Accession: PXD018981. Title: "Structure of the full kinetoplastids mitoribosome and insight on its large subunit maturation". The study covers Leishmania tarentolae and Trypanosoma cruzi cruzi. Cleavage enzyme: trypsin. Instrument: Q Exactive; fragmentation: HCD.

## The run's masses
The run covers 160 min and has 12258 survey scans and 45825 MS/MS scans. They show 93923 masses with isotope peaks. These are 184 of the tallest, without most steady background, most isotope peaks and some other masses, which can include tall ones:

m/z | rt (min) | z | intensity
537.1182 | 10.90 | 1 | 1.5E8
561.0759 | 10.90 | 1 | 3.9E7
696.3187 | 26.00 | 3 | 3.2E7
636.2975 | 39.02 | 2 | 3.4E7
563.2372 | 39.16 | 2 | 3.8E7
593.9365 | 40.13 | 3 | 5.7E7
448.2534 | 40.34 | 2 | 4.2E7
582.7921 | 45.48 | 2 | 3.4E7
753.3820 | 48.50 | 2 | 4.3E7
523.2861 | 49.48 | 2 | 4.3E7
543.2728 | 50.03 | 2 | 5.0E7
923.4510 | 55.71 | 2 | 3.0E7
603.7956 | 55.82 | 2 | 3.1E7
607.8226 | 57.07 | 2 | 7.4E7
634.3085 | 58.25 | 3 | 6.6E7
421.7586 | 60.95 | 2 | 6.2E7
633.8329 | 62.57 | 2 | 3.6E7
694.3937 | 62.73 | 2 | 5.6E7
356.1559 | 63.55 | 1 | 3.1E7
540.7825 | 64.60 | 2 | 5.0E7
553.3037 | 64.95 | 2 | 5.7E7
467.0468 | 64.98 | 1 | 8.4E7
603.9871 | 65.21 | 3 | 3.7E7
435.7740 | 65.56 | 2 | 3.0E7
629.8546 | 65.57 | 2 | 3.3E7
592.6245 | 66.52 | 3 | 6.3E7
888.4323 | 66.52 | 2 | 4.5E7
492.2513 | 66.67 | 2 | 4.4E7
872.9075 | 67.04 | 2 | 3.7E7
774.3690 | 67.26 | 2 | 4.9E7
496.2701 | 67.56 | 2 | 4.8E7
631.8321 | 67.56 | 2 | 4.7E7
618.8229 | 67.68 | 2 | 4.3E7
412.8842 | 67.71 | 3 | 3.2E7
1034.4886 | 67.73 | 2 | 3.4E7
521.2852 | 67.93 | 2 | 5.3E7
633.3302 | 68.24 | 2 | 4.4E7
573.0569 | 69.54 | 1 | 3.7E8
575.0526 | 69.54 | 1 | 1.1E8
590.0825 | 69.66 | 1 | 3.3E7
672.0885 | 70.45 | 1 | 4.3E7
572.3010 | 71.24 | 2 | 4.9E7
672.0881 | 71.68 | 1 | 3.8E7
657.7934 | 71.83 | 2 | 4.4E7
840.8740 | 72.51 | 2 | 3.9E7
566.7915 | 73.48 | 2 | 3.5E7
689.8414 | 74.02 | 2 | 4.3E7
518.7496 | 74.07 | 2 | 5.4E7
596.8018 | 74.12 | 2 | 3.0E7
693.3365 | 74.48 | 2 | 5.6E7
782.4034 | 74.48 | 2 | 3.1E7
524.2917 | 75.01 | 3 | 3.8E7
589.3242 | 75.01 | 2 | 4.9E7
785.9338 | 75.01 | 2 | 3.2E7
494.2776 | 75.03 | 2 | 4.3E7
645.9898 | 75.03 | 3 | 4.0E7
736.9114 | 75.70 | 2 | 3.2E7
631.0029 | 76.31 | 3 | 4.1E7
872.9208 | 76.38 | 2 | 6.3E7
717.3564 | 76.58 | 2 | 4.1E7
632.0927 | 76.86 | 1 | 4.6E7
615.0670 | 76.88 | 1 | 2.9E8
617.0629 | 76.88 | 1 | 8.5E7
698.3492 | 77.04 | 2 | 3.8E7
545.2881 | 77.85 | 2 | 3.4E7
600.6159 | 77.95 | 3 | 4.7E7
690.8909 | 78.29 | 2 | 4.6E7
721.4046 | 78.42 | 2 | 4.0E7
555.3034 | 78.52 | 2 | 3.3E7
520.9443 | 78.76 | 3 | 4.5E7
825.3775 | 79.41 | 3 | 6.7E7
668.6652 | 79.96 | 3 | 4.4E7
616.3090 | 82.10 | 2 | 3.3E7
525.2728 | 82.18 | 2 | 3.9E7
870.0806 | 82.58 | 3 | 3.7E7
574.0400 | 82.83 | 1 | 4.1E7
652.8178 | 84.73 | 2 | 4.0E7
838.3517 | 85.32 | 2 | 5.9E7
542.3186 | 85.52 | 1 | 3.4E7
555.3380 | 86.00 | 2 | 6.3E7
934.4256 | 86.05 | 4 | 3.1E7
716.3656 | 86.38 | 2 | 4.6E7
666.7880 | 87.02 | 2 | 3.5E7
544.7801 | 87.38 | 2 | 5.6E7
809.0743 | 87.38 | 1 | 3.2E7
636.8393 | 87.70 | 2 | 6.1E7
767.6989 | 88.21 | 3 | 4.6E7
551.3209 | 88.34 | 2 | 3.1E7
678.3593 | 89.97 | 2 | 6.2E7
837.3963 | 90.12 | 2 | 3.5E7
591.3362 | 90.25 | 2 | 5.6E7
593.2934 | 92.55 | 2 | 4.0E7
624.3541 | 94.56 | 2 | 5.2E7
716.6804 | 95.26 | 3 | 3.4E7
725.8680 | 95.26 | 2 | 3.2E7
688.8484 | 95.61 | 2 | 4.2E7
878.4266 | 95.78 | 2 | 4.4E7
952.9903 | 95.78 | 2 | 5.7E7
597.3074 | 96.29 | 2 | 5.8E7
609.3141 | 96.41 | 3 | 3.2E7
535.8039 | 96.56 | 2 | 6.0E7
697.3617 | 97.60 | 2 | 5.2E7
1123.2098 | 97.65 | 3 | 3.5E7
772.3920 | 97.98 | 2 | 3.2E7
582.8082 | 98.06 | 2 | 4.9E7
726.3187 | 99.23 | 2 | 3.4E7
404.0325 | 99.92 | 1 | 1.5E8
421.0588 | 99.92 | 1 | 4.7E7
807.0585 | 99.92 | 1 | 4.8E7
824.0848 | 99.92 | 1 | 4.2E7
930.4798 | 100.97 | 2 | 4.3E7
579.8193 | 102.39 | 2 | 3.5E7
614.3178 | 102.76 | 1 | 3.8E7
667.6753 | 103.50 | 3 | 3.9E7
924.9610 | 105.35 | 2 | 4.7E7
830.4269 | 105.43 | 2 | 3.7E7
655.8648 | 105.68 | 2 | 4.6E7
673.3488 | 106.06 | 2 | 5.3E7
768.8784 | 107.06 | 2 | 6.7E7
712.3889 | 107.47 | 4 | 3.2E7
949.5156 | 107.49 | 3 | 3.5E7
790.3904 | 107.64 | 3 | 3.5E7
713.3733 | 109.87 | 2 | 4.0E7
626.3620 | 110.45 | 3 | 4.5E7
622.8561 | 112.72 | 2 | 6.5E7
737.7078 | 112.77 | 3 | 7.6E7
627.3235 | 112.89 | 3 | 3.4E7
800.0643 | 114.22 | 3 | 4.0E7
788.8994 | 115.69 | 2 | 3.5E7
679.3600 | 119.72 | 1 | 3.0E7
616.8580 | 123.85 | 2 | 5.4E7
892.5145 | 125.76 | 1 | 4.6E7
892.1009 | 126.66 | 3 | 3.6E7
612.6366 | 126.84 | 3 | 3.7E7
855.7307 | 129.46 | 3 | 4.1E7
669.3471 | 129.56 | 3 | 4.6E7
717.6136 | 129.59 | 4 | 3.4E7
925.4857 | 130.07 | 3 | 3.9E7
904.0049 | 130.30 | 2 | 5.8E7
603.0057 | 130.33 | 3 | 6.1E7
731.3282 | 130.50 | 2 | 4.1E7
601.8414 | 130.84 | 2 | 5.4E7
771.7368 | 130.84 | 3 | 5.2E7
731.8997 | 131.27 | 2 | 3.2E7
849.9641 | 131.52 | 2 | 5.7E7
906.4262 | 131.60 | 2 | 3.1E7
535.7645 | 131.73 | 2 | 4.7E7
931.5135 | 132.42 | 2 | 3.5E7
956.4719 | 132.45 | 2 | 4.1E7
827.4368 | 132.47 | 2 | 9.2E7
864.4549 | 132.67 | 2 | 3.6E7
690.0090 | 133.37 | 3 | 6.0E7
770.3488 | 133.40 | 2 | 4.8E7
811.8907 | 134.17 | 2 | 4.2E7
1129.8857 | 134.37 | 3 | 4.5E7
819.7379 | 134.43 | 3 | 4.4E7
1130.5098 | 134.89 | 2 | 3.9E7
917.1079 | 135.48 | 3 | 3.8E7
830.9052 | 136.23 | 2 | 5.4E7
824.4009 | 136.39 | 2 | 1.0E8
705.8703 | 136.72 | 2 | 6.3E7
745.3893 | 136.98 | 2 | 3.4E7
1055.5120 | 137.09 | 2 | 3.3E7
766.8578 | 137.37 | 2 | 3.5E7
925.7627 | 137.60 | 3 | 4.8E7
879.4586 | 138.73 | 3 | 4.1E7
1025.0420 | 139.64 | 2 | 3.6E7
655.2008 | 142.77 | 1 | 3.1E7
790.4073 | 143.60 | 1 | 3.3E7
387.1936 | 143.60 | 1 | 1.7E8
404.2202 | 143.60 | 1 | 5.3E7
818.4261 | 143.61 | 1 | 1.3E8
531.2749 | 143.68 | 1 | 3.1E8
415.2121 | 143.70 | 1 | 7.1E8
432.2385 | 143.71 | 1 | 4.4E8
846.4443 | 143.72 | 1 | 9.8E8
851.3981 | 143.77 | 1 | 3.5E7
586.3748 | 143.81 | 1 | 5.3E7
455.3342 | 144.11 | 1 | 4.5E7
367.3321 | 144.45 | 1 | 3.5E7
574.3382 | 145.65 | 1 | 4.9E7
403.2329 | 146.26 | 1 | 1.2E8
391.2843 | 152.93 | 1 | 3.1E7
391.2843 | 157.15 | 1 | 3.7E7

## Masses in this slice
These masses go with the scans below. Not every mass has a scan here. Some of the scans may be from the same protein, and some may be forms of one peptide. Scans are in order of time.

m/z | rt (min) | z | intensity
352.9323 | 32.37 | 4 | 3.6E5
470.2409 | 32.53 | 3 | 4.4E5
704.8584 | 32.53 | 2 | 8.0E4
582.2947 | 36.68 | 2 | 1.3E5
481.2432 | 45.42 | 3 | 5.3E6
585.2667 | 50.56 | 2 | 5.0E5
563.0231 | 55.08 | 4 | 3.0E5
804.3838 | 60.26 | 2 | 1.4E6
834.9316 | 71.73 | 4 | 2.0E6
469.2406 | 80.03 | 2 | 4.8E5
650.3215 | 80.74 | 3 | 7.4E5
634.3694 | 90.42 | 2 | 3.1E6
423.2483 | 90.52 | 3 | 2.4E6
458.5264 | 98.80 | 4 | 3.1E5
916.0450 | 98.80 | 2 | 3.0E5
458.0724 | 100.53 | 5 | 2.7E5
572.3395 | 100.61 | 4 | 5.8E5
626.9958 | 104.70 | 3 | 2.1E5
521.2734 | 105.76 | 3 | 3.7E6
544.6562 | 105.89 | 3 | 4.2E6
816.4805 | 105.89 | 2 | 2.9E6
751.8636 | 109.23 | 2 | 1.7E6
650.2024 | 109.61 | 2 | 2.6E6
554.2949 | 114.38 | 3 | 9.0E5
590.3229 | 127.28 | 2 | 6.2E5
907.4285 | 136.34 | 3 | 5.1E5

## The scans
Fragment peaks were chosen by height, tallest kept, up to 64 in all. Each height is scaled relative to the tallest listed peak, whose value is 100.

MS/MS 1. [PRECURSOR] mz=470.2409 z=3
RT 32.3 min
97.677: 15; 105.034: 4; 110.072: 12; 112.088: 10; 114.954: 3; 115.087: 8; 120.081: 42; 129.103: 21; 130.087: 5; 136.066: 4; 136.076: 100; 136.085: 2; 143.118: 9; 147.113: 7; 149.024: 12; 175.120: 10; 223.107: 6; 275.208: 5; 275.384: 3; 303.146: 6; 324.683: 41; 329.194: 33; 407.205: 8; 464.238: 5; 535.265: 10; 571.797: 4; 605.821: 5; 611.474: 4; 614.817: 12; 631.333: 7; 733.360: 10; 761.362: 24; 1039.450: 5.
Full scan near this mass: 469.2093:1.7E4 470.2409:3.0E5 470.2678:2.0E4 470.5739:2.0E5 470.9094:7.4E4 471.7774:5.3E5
Assigned peaks:
175.120: y1
329.194: y3
324.683: y5++
407.205: b3
535.265: b4
761.362: b6
631.333: y5-NH3
614.817: y10-NH3++
223.107: a2
464.238: precursor-H2O+++
112.088: immonium R-NH3
136.076: immonium Y
Candidate sequences: {"YSRQPEYRPGR": "99%"}
From: Uncharacterized protein (LtaPh_1311000, A0A640KBD2)

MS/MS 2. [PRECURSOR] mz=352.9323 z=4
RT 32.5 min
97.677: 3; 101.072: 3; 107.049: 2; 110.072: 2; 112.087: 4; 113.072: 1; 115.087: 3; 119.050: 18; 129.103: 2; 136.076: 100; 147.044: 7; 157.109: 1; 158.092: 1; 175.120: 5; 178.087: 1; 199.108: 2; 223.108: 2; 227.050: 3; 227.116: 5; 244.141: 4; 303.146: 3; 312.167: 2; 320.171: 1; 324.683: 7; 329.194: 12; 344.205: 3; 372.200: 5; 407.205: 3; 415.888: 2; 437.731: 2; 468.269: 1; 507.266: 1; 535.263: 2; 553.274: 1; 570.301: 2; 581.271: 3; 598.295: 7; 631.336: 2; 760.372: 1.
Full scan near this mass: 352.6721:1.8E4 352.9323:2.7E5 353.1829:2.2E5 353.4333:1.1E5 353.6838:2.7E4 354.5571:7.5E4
The same neutral mass as scan 1, at another charge and at about the same time. The peaks in common include that scan's b3, b4, y1, y3 and y5++.
Assigned peaks:
175.120: y1
329.194: y3
324.683: y5++
437.731: y7++
415.888: y10+++
407.205: b3
535.263: b4
157.109: y1-H2O
158.092: y1-NH3
312.167: y3-NH3
468.269: y4-NH3
631.336: y5-NH3
760.372: y6-NH3
223.108: a2
507.266: a4
244.141: SR internal
320.171: YR internal
372.200: SRQ internal
101.072: immonium Q
112.087: immonium R-NH3
136.076: immonium Y
Candidate sequences: {"YSRQPEYRPGR": "99%"}
From: Uncharacterized protein (LtaPh_1311000, A0A640KBD2)

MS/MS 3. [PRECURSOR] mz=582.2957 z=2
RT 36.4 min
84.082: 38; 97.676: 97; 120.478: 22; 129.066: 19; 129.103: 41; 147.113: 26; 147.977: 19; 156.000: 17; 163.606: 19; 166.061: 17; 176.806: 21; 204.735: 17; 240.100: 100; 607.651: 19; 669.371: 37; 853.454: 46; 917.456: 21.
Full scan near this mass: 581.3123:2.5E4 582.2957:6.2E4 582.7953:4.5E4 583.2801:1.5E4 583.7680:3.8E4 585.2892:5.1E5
Assigned peaks:
147.113: y1
669.371: y7
853.454: y9
240.100: b2
129.103: y1-H2O
84.082: immonium K-NH3
Candidate sequences: {"[-17.0265]-QQAPSAAHVGSK": "70%"}
From: Enoyl-CoA delta isomerase 1, mitochondrial (LtaPh_3126851, A0A640KPP3), if the peptide is right

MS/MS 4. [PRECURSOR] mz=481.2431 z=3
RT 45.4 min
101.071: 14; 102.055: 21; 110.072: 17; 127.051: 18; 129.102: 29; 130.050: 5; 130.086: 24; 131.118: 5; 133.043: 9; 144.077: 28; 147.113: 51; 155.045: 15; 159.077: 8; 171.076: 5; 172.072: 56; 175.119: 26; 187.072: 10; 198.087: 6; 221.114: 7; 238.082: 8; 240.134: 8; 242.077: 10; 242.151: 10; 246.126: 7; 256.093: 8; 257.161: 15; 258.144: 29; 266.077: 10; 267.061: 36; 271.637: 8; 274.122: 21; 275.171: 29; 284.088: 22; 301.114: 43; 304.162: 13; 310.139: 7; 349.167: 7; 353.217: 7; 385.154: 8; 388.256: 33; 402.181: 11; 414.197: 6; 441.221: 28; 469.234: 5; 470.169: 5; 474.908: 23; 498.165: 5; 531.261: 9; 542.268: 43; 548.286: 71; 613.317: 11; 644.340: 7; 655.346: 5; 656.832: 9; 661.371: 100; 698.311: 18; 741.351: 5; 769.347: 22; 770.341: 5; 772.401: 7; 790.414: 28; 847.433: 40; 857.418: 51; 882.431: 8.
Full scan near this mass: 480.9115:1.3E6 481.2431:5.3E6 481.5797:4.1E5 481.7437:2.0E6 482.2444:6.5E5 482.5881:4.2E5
Assigned peaks:
175.119: y1
304.162: y2
441.221: y3
221.114: y3++
542.268: y4
271.637: y4++
655.346: y5
613.317: y10++
656.832: y11++
198.087: b2-H2O
698.311: b6-NH3
349.167: b6-H2O++
769.347: b7-NH3
882.431: b8-NH3
101.071: a1
474.908: precursor-H2O+++
102.055: immonium E
110.072: immonium H
Candidate sequences: {"QSLDRDALTHER picked at isotope +1": "85%"}

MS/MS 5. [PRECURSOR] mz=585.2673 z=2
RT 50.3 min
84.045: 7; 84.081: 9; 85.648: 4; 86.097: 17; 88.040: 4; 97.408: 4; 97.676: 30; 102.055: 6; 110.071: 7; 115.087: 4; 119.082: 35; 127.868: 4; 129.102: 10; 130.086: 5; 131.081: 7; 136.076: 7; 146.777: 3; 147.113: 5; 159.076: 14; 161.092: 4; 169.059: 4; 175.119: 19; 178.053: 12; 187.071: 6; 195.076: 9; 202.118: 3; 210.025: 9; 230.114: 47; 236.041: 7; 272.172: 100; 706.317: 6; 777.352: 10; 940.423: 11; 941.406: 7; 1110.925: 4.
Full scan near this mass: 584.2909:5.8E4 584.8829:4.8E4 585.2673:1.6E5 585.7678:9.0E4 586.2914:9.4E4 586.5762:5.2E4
Assigned peaks:
175.119: y1
272.172: y2
706.317: y6
777.352: y7
940.423: y8
230.114: b2
202.118: a2
131.081: AS-CO internal
159.076: AS internal
84.045: immonium Q-NH3
88.040: immonium D
136.076: immonium Y
Candidate sequences: {"TQYASTMDPR": "99%"}
From: Cytochrome c oxidase subunit V, putative (LtaPh_2617200, A0A640KIZ0)

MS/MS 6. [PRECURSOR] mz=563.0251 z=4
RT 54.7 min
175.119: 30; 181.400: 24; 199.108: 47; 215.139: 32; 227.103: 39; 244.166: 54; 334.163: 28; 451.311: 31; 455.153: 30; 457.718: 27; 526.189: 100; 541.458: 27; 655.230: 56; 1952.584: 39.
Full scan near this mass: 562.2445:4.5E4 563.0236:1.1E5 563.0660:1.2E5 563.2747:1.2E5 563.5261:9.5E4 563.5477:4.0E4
Assigned peaks:
244.166: y2
455.153: b4
526.189: b5
655.230: b6
199.108: PT internal
227.103: EP internal
Candidate sequences: {"HSDDAEPEFEPPKKPTEAPK": "60%"}
From: Enoyl-CoA delta isomerase 1, mitochondrial (LtaPh_3126851, A0A640KPP3), if the peptide is right

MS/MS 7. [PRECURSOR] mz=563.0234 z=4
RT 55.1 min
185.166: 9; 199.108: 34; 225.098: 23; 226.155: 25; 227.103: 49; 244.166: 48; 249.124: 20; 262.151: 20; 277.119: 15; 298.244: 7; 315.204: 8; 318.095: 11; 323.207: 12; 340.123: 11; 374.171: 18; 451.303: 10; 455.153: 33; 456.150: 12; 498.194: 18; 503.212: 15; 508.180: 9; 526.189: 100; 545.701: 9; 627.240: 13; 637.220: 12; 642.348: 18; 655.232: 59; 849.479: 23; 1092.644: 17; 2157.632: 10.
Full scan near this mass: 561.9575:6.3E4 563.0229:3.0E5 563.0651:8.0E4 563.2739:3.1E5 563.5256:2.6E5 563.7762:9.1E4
Assigned peaks:
244.166: y2
315.204: y3
642.348: y6
1092.644: y10
225.098: b2
340.123: b3
455.153: b4
526.189: b5
655.232: b6
226.155: y2-H2O
508.180: b5-H2O
637.220: b6-H2O
498.194: a5
627.240: a6
199.108: PT internal
227.103: EP internal
249.124: EF-CO internal
277.119: EF internal
318.095: SDD internal
323.207: PPK internal
374.171: PEF internal
451.303: PPKK internal
503.212: EPEF internal
Candidate sequences: {"HSDDAEPEFEPPKKPTEAPK": "90%"}
From: Enoyl-CoA delta isomerase 1, mitochondrial (LtaPh_3126851, A0A640KPP3)

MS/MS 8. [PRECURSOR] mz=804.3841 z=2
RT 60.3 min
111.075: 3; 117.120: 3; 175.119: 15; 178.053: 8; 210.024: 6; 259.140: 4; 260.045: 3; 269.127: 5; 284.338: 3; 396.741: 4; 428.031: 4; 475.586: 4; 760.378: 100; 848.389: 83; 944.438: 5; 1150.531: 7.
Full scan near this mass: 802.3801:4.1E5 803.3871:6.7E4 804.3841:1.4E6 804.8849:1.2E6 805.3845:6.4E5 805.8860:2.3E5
Assigned peaks:
175.119: y1
760.378: y6
1150.531: y9
848.389: b7
259.140: y2-NH3
Candidate sequences: {"ATERFQDPNC[+57.0215]LTR": "90%"}
From: Uncharacterized protein (LtaPh_1311000, A0A640KBD2)

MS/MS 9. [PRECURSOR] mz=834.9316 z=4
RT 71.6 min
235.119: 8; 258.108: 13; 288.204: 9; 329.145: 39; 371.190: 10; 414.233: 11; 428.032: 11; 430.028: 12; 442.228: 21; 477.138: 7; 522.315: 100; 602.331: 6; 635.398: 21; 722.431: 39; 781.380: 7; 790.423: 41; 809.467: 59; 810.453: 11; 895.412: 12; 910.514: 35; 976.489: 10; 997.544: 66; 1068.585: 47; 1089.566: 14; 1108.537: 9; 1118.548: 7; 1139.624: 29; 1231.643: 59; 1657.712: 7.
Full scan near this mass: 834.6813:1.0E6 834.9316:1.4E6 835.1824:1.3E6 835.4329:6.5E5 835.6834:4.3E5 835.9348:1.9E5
Assigned peaks: no assignments
Candidate sequences: not identified
Part of the spectrum fits: AAADLPHKDQALPPHPQSHNAAASTSSLPHLR, 4+, precursor 834.68. Ions: y2 288.204, b4 329.145, b5 442.228, y4 522.315, y5 635.398, y6 722.431, y7 809.467, y8 910.514, y9 997.544, y10 1068.585, y11 1139.624, b12 1231.643

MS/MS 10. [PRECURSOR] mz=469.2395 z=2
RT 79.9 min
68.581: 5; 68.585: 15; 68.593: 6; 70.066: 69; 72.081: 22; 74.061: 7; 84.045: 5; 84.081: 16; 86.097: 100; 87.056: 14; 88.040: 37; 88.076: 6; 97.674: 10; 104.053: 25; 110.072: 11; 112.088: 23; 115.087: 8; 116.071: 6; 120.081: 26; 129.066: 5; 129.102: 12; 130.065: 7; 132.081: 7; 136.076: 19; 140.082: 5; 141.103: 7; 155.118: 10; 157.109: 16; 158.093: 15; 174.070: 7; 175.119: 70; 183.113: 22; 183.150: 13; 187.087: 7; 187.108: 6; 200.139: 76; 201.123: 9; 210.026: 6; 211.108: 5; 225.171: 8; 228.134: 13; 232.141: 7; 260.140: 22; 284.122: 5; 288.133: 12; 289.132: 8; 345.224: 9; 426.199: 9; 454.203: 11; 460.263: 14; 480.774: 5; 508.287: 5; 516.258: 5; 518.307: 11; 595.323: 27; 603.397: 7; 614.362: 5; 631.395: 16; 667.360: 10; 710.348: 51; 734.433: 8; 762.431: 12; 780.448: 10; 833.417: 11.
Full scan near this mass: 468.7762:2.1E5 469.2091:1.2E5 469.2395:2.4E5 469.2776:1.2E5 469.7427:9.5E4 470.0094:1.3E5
Assigned peaks:
175.119: y1
232.141: y2
345.224: y3
508.287: y4
595.323: y5
710.348: y6
228.134: b2
157.109: y1-H2O
158.093: y1-NH3
211.108: b2-NH3
87.056: a1
200.139: a2
86.097: immonium L/I
88.040: immonium D
112.088: immonium R-NH3
136.076: immonium Y
Candidate sequences: {"NLDSYLGR": "99%"}
From: Enoyl-CoA delta isomerase 1, mitochondrial (LtaPh_3126851, A0A640KPP3)
Looks chimeric with: RITFLMR, 2+, precursor 468.78. Ions: b4 518.307, b5 631.395, y5 667.360, b6 762.431, y6 780.448

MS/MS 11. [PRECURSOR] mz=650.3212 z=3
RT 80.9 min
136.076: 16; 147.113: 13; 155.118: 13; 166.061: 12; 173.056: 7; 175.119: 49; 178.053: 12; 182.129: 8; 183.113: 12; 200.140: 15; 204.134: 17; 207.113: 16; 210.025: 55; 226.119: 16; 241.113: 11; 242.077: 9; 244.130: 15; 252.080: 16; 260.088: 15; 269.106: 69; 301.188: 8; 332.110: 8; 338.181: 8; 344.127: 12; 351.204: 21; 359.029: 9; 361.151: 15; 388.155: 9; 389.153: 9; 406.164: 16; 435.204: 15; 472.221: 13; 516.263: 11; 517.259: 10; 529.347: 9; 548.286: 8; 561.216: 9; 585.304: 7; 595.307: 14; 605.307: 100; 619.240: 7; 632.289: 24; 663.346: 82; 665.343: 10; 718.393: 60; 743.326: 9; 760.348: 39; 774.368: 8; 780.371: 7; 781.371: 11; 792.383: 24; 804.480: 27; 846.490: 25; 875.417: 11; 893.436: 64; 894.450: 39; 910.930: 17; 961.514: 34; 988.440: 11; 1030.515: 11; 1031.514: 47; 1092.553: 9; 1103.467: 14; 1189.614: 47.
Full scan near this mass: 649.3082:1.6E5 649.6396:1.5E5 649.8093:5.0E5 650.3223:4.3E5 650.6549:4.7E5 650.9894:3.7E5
Assigned peaks: no assignments
Candidate sequences: unassigned
Part of the spectrum fits: MHHLDWQFGK, 2+, precursor 649.81. Ions: y1 147.113, y2 204.134, b2 269.106, y3 351.204, b3 406.164, y5 665.343, y6 780.371, y8 1030.515

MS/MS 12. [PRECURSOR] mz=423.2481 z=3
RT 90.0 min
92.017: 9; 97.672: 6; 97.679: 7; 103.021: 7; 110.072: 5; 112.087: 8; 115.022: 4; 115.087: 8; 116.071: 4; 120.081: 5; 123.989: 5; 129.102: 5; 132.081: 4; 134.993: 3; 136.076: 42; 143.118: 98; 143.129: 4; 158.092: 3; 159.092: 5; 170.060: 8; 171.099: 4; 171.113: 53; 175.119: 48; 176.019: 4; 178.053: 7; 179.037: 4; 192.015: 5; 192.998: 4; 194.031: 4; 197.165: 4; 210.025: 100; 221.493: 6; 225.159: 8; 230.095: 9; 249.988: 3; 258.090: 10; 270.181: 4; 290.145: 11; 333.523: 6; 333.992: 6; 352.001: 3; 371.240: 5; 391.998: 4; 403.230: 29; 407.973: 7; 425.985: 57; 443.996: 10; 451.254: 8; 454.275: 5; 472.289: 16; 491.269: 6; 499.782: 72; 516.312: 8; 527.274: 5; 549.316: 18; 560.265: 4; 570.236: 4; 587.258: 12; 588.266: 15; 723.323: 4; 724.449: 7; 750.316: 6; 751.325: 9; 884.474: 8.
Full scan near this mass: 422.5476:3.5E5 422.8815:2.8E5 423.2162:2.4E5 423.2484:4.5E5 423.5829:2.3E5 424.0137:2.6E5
Assigned peaks:
175.119: y1
472.289: y4
371.240: y6++
451.254: y7++
499.782: y8++
333.523: y8+++
549.316: y9++
171.113: b2
270.181: b3
158.092: y1-NH3
454.275: y4-H2O
724.449: y6-NH3
884.474: y7-NH3
491.269: y8-NH3++
143.118: a2
230.095: PC[+57.0215]-CO internal
258.090: PC[+57.0215] internal
527.274: PC[+57.0215]LR internal
112.087: immonium R-NH3
Candidate sequences: {"GLVPC[+57.0215]LRPLSR": "99%"}
From: Uncharacterized protein (LtaPh_1311000, A0A640KBD2)
Looks chimeric with: WRDEYLLDR, 3+, precursor 422.55. Ions: y2 290.145, y3 403.230, y4 516.312, b4 587.258, b5 750.316

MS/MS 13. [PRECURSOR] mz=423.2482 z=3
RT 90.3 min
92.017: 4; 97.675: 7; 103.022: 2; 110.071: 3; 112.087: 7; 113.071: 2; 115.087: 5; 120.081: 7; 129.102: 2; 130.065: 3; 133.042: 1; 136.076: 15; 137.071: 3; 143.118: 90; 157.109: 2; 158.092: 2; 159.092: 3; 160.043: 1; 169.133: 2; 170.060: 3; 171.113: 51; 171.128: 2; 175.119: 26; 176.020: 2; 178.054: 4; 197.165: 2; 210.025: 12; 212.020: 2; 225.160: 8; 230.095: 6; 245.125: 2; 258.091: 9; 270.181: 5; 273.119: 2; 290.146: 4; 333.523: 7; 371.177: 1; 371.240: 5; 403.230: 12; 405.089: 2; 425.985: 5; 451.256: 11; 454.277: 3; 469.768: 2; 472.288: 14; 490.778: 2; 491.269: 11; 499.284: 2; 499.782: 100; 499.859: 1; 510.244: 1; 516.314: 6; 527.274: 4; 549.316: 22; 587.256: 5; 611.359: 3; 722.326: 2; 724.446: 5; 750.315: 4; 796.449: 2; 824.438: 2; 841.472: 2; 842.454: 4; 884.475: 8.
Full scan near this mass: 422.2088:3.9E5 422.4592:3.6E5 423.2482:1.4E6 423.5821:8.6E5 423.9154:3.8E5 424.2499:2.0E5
Same precursor as scan 12 and at about the same time. Recurring here: scan 12's b3, y1, y4, y6++, y7++, y8++, y8+++ and y9++.
Assigned peaks:
175.119: y1
472.288: y4
371.240: y6++
451.256: y7++
499.782: y8++
333.523: y8+++
549.316: y9++
171.113: b2
270.181: b3
796.449: b7
157.109: y1-H2O
158.092: y1-NH3
245.125: y2-NH3
454.277: y4-H2O
611.359: y5-NH3
724.446: y6-NH3
884.475: y7-NH3
490.778: y8-H2O++
491.269: y8-NH3++
143.118: a2
230.095: PC[+57.0215]-CO internal
258.091: PC[+57.0215] internal
371.177: PC[+57.0215]L internal
527.274: PC[+57.0215]LR internal
112.087: immonium R-NH3
133.042: immonium C(cam)
Candidate sequences: {"GLVPC[+57.0215]LRPLSR": "99%"}
From: Uncharacterized protein (LtaPh_1311000, A0A640KBD2)
Looks chimeric with: WRDEYLLDR, 3+, precursor 422.55. Ions: y2 290.146, y3 403.230, y4 516.314, b4 587.256, b5 750.315

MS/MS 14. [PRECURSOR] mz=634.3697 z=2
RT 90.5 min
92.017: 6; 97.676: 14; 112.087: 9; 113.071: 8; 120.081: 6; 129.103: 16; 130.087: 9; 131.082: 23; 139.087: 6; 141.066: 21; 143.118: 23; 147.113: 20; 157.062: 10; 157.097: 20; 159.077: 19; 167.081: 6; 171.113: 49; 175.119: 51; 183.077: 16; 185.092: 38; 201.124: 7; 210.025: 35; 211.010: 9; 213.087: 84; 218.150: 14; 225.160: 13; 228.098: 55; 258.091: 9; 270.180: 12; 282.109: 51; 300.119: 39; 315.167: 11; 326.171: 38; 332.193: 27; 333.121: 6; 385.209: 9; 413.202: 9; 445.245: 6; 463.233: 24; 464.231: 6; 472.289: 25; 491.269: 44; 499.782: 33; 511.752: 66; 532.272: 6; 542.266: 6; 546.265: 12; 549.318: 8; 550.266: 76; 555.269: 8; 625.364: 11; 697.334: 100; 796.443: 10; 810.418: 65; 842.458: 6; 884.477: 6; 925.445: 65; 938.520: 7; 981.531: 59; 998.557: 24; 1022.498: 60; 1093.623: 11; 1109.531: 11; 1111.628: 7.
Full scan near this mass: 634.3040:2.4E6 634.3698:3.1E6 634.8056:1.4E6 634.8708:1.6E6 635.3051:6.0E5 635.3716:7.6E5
Same neutral mass as scan 13, at another charge and at about the same time. Shared peaks include scan 13's b2, b3, b7, y1, y4, y8++ and y9++.
Assigned peaks:
175.119: y1
472.289: y4
998.557: y8
499.782: y8++
549.318: y9++
171.113: b2
270.180: b3
796.443: b7
1093.623: b10
884.477: y7-NH3
981.531: y8-NH3
491.269: y8-NH3++
143.118: a2
625.364: precursor-H2O++
112.087: immonium R-NH3
Candidate sequences: {"GLVPC[+57.0215]LRPLSR": "90%"}
From: Uncharacterized protein (LtaPh_1311000, A0A640KBD2)
Looks chimeric with: ASSPDLFSMNAK, 2+, precursor 634.30. Ions: y1 147.113, b2 159.077, y2 218.150, y3 332.193, y4 463.233, y5 550.266, y6 697.334, y7 810.418, y8 925.445, y9 1022.498, y10 1109.531

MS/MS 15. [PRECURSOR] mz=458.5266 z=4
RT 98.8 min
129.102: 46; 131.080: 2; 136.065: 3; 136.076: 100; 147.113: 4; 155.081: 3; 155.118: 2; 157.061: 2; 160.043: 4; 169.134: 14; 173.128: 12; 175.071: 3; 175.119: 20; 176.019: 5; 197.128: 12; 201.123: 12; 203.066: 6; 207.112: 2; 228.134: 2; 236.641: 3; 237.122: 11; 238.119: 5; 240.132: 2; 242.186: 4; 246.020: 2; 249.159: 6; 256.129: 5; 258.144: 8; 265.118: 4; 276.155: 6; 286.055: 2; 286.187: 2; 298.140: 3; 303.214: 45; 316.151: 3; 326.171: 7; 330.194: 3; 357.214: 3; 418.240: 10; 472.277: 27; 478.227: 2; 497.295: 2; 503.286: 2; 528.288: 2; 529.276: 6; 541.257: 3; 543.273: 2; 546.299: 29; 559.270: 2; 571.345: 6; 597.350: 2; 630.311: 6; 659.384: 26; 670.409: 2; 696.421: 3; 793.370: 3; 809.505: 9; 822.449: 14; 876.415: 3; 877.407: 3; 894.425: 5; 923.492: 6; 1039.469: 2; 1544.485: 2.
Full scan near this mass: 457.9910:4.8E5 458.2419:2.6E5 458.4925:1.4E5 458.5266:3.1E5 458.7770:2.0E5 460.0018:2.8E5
Assigned peaks:
147.113: y1
276.155: y2
472.277: y4
236.641: y4++
571.345: y5
670.409: y6
597.350: b5
696.421: b6
809.505: b7
129.102: y1-H2O
258.144: y2-H2O
357.214: y3-H2O
503.286: y10-NH3++
Candidate sequences: {"AKLFHVIPGTPVVPVEK": "90%"}
From: Uncharacterized protein (LtaPh_1311000, A0A640KBD2)
Looks chimeric with: LSDLKDAYTYLQDKR, 4+, precursor 457.99. Ions: y1 175.119, b2 201.123, y2 303.214, b3 316.151, y3 418.240, y4 546.299, y5 659.384, y6 822.449, y7 923.492

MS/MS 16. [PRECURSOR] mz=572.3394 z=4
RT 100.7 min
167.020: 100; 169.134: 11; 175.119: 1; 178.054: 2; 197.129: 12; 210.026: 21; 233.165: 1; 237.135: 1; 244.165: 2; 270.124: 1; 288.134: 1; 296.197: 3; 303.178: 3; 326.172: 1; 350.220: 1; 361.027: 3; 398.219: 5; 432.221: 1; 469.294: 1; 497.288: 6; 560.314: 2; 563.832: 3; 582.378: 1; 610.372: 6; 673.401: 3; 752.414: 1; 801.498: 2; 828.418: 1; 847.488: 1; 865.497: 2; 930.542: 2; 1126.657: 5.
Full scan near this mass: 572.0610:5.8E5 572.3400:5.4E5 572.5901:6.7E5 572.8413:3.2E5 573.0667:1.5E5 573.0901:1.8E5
Assigned peaks:
175.119: y1
303.178: y2
432.221: y3
560.314: y4
673.401: y5
801.498: y6
930.542: y7
1126.657: y9
563.832: y9++
398.219: b3
497.288: b4
610.372: b5
865.497: b8
847.488: b8-H2O
233.165: a2
469.294: a4
582.378: a5
296.197: PVV internal
326.172: PVE internal
350.220: HVI internal
Candidate sequences: {"LFHVIPGTPVVPVEKLKEQR": "99%"}
From: Uncharacterized protein (LtaPh_1311000, A0A640KBD2)

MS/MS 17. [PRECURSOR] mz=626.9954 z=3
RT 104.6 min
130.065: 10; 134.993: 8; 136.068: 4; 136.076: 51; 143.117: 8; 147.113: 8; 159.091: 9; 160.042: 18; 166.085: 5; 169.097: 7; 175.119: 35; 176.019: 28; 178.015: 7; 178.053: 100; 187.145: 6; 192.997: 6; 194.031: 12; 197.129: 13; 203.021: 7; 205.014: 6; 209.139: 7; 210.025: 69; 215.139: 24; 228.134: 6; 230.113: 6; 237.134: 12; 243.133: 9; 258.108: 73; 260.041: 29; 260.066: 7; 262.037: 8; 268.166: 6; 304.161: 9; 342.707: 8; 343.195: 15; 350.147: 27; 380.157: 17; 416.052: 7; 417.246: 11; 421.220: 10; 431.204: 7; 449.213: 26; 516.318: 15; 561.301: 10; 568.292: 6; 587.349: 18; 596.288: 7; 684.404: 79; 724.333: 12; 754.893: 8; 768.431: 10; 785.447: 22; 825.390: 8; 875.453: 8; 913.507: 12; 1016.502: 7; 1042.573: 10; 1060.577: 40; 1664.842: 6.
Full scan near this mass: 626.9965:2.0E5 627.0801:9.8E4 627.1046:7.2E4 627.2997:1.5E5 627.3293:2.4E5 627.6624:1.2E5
Assigned peaks:
175.119: y1
304.161: y2
417.246: y3
516.318: y4
587.349: y5
684.404: y6
342.707: y6++
785.447: y7
913.507: y8
1060.577: y9
754.893: y13++
258.108: b3
768.431: y7-NH3
1042.573: y9-H2O
230.113: a3
268.166: PAV internal
350.147: PDH internal
449.213: PDHV internal
Candidate sequences: {"GAEIPDHVFQTPAVIER": "99%"}
From: Cytochrome c oxidase subunit V, putative (LtaPh_2617200, A0A640KIZ0)

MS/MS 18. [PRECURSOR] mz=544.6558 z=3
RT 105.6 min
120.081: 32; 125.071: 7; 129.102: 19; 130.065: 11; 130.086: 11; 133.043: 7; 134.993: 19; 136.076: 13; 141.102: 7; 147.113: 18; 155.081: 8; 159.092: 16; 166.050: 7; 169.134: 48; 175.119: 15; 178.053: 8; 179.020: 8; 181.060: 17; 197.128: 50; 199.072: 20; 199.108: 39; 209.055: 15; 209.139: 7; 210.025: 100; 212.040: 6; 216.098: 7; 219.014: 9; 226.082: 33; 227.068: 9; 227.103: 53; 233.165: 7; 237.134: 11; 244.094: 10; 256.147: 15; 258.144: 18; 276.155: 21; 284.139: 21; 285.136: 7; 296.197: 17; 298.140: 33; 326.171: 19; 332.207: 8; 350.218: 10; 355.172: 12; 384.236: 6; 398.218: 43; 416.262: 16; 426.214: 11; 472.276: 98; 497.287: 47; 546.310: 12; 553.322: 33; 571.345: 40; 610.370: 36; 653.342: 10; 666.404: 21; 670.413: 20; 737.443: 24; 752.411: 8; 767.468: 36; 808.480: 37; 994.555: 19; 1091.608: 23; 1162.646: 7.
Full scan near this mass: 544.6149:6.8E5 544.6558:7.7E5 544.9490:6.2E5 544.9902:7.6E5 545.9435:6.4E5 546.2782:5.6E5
Relative to scan 15, the neutral mass is about 199.13 Da lighter. Recurring here: scan 15's y1, y2, y4, y5 and y6. Shifted by that mass: that scan's b5 to 398.218 (b3 here), b6 to 497.287 (b4 here), b7 to 610.370 (b5 here).
Assigned peaks:
147.113: y1
276.155: y2
472.276: y4
571.345: y5
670.413: y6
767.468: y7
384.236: y7++
398.218: b3
497.287: b4
610.370: b5
129.102: y1-H2O
130.086: y1-NH3
258.144: y2-H2O
233.165: a2
296.197: PVV internal
326.171: PVE internal
350.218: HVI internal
120.081: immonium F
Candidate sequences: {"LFHVIPGTPVVPVEK": "99%"}
From: Uncharacterized protein (LtaPh_1311000, A0A640KBD2)
Looks chimeric with: ENPEAPWAALHQLR, 3+, precursor 544.61. Ions: y1 175.119, b2 244.094, y3 416.262, y4 553.322, y5 666.404, y6 737.443, y7 808.480, y8 994.555, y9 1091.608, y10 1162.646

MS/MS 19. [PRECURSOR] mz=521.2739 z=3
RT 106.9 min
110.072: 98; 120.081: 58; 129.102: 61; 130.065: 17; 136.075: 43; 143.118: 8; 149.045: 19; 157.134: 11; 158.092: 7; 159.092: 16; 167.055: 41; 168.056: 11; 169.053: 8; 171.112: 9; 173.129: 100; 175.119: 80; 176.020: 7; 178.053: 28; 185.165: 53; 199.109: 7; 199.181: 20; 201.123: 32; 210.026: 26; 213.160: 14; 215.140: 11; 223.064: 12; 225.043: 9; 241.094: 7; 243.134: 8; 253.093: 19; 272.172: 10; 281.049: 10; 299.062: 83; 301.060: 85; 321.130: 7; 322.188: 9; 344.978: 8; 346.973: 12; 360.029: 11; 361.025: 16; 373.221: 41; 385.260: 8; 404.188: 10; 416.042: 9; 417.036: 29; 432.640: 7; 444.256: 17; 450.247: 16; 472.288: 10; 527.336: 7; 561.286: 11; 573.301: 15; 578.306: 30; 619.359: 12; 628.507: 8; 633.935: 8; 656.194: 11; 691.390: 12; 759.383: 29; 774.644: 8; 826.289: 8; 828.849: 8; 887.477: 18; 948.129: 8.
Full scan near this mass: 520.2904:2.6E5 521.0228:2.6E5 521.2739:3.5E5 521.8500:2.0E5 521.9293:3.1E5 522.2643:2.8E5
Assigned peaks:
175.119: y1
272.172: y2
373.221: y3
444.256: y4
573.301: y5
759.383: y6
887.477: y7
201.123: b2
158.092: y1-NH3
173.129: a2
159.092: immonium W
Candidate sequences: {"SLLETMKWEATPR": "99%"}
From: Cytochrome c oxidase subunit V, putative (LtaPh_2617200, A0A640KIZ0)

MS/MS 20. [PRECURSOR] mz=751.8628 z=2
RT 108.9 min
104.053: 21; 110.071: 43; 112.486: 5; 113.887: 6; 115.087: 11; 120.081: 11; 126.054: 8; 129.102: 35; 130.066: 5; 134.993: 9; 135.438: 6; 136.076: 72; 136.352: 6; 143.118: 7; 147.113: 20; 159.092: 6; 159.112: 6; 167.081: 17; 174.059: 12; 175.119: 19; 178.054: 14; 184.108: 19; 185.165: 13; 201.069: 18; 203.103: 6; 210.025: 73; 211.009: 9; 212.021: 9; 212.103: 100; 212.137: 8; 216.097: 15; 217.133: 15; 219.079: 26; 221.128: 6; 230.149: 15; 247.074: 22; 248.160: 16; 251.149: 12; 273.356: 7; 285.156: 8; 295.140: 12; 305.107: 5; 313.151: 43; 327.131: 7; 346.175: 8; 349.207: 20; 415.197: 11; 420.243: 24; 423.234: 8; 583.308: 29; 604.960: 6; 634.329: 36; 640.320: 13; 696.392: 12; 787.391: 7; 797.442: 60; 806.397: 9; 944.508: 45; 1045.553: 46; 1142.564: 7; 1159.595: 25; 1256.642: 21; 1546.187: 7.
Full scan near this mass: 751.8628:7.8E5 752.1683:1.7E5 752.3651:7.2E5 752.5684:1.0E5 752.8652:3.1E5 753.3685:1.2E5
Assigned peaks:
147.113: y1
248.160: y2
349.207: y3
420.243: y4
583.308: y5
696.392: y6
797.442: y7
944.508: y8
1045.553: y9
1159.595: y10
1256.642: y11
247.074: b2
129.102: y1-H2O
230.149: y2-H2O
1142.564: y10-NH3
219.079: a2
184.108: PN-CO internal
203.103: TT internal
212.103: PN internal
216.097: NT internal
295.140: PNT-H2O internal
313.151: PNT internal
327.131: DPN internal
104.053: immonium M
120.081: immonium F
136.076: immonium Y
Candidate sequences: {"MDPNTFTLYATTK": "99%"}
From: Uncharacterized protein (LtaPh_1311000, A0A640KBD2)

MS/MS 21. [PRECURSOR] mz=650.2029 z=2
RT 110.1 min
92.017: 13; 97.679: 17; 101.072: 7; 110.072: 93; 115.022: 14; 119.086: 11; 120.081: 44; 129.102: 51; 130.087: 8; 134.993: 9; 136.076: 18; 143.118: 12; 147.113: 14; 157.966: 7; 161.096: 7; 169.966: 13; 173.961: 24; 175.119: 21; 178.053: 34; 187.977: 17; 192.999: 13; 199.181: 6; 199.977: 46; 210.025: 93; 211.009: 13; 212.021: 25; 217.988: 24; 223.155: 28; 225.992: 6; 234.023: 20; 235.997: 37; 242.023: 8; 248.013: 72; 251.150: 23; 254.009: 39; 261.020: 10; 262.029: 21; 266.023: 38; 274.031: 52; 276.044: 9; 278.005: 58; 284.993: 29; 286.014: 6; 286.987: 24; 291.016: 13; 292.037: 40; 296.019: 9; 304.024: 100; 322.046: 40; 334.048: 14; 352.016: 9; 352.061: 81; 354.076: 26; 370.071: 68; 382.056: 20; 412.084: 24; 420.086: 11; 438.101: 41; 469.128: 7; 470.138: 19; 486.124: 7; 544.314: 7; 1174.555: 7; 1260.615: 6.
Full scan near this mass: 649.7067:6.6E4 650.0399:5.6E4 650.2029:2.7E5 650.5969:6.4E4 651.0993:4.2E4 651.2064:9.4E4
Assigned peaks: no assignments
Candidate sequences: unknown

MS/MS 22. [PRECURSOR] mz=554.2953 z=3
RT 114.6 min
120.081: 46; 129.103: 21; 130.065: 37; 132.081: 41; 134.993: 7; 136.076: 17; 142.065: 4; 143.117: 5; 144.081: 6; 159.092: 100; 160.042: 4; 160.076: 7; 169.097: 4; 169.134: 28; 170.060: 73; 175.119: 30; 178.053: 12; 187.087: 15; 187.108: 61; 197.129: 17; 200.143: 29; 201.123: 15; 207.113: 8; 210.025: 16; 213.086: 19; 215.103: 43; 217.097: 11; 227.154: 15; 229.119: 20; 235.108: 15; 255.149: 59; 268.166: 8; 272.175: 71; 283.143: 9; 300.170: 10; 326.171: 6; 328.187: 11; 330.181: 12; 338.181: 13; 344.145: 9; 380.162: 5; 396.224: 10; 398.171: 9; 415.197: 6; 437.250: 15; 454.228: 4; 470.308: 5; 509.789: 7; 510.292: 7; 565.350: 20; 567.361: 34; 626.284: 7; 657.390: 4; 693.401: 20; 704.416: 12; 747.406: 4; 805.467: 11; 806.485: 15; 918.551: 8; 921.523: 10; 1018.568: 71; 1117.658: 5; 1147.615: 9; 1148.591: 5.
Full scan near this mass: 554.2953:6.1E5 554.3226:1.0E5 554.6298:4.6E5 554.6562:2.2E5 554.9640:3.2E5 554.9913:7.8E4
Assigned peaks:
175.119: y1
338.181: y2
437.250: y3
565.350: y4
693.401: y5
806.485: y6
921.523: y7
1018.568: y8
509.789: y8++
1147.615: y9
300.170: b2
415.197: b3
272.175: a2
326.171: VEP internal
328.187: LDV internal
344.145: DVE internal
454.228: PDIQ internal
136.076: immonium Y
159.092: immonium W
510.292: y8++ isotope
Candidate sequences: {"WLDVEPDIQKVYR": "99%"}
From: Uncharacterized protein (LtaPh_1311000, A0A640KBD2)

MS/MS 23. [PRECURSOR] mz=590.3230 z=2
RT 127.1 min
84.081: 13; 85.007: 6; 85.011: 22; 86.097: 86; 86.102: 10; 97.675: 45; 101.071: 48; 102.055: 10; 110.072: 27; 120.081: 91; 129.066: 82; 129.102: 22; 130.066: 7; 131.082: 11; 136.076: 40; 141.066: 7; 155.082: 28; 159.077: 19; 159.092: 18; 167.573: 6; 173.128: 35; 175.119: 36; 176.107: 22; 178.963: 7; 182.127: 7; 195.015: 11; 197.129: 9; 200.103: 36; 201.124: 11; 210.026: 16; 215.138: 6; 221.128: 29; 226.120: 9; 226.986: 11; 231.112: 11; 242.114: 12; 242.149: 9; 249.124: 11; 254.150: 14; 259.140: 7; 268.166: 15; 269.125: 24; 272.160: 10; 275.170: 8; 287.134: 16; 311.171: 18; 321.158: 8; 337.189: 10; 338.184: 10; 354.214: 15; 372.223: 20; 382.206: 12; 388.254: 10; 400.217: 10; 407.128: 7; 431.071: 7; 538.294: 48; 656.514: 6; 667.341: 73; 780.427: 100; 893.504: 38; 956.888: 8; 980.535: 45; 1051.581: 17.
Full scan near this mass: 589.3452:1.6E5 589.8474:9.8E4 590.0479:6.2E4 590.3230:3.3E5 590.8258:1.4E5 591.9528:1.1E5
Assigned peaks:
175.119: y1
338.184: y2
538.294: y4
667.341: y5
780.427: y6
893.504: y7
980.535: y8
1051.581: y9
129.066: b2
200.103: b3
287.134: b4
400.217: b5
321.158: y2-NH3
269.125: b4-H2O
382.206: b5-H2O
101.071: a2
259.140: a4
372.223: a5
131.082: AS-CO internal
141.066: AS-H2O internal
159.077: AS internal
173.128: SL-CO internal
201.124: SL internal
254.150: ASL-H2O internal
272.160: ASL internal
86.097: immonium L/I
102.055: immonium E
136.076: immonium Y
Candidate sequences: {"GAASLLESLYR": "99%"}
From: Cytochrome c oxidase subunit V, putative (LtaPh_2617200, A0A640KIZ0)

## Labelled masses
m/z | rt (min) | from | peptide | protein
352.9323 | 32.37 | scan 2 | YSRQPEYRPGR | Uncharacterized protein (A0A640KBD2)
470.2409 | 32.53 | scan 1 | YSRQPEYRPGR | Uncharacterized protein (A0A640KBD2)
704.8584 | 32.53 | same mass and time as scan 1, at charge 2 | YSRQPEYRPGR | Uncharacterized protein (A0A640KBD2)
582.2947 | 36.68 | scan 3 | [-17.0265]-QQAPSAAHVGSK (uncertain) | Enoyl-CoA delta isomerase 1, mitochondrial (A0A640KPP3), if the peptide is right
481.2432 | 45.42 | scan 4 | QSLDRDALTHER picked at isotope +1 | -
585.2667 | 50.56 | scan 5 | TQYASTMDPR | Cytochrome c oxidase subunit V, putative (A0A640KIZ0)
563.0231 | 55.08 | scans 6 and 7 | HSDDAEPEFEPPKKPTEAPK | Enoyl-CoA delta isomerase 1, mitochondrial (A0A640KPP3)
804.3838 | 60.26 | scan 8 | ATERFQDPNC[+57.0215]LTR | Uncharacterized protein (A0A640KBD2)
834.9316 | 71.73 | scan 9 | unknown | -
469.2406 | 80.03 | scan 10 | NLDSYLGR | Enoyl-CoA delta isomerase 1, mitochondrial (A0A640KPP3)
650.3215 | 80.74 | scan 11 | unknown | -
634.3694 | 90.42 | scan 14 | GLVPC[+57.0215]LRPLSR | Uncharacterized protein (A0A640KBD2)
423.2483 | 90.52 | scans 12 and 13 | GLVPC[+57.0215]LRPLSR | Uncharacterized protein (A0A640KBD2)
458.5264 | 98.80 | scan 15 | AKLFHVIPGTPVVPVEK | Uncharacterized protein (A0A640KBD2)
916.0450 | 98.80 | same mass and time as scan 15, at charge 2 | AKLFHVIPGTPVVPVEK | Uncharacterized protein (A0A640KBD2)
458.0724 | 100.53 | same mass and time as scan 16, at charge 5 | LFHVIPGTPVVPVEKLKEQR | Uncharacterized protein (A0A640KBD2)
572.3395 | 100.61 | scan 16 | LFHVIPGTPVVPVEKLKEQR | Uncharacterized protein (A0A640KBD2)
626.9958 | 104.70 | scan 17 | GAEIPDHVFQTPAVIER | Cytochrome c oxidase subunit V, putative (A0A640KIZ0)
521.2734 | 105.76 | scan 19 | SLLETMKWEATPR | Cytochrome c oxidase subunit V, putative (A0A640KIZ0)
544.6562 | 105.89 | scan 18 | LFHVIPGTPVVPVEK | Uncharacterized protein (A0A640KBD2)
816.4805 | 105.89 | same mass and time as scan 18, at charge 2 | LFHVIPGTPVVPVEK | Uncharacterized protein (A0A640KBD2)
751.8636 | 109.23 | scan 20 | MDPNTFTLYATTK | Uncharacterized protein (A0A640KBD2)
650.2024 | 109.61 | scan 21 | unknown | -
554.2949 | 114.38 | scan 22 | WLDVEPDIQKVYR | Uncharacterized protein (A0A640KBD2)
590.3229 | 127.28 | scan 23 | GAASLLESLYR | Cytochrome c oxidase subunit V, putative (A0A640KIZ0)
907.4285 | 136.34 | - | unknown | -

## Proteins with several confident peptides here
- Scans 1, 2, 8, 12, 13, 14, 15, 16, 18, 20 and 22: 8 peptides of Uncharacterized protein (LtaPh_1311000, A0A640KBD2). These scans cover residues 228-249, 257-267, 271-283, 299-311 and 357-380 of its 384 residues.
- Scans 5, 17, 19 and 23: 4 peptides of Cytochrome c oxidase subunit V, putative (LtaPh_2617200, A0A640KIZ0). These scans cover residues 47-56 and 144-184 of its 196 residues.
- Scans 7 and 10: 2 peptides of Enoyl-CoA delta isomerase 1, mitochondrial (LtaPh_3126851, A0A640KPP3). These scans cover residues 56-75 and 329-336 of its 343 residues. Scans 3 and 6 may belong here too.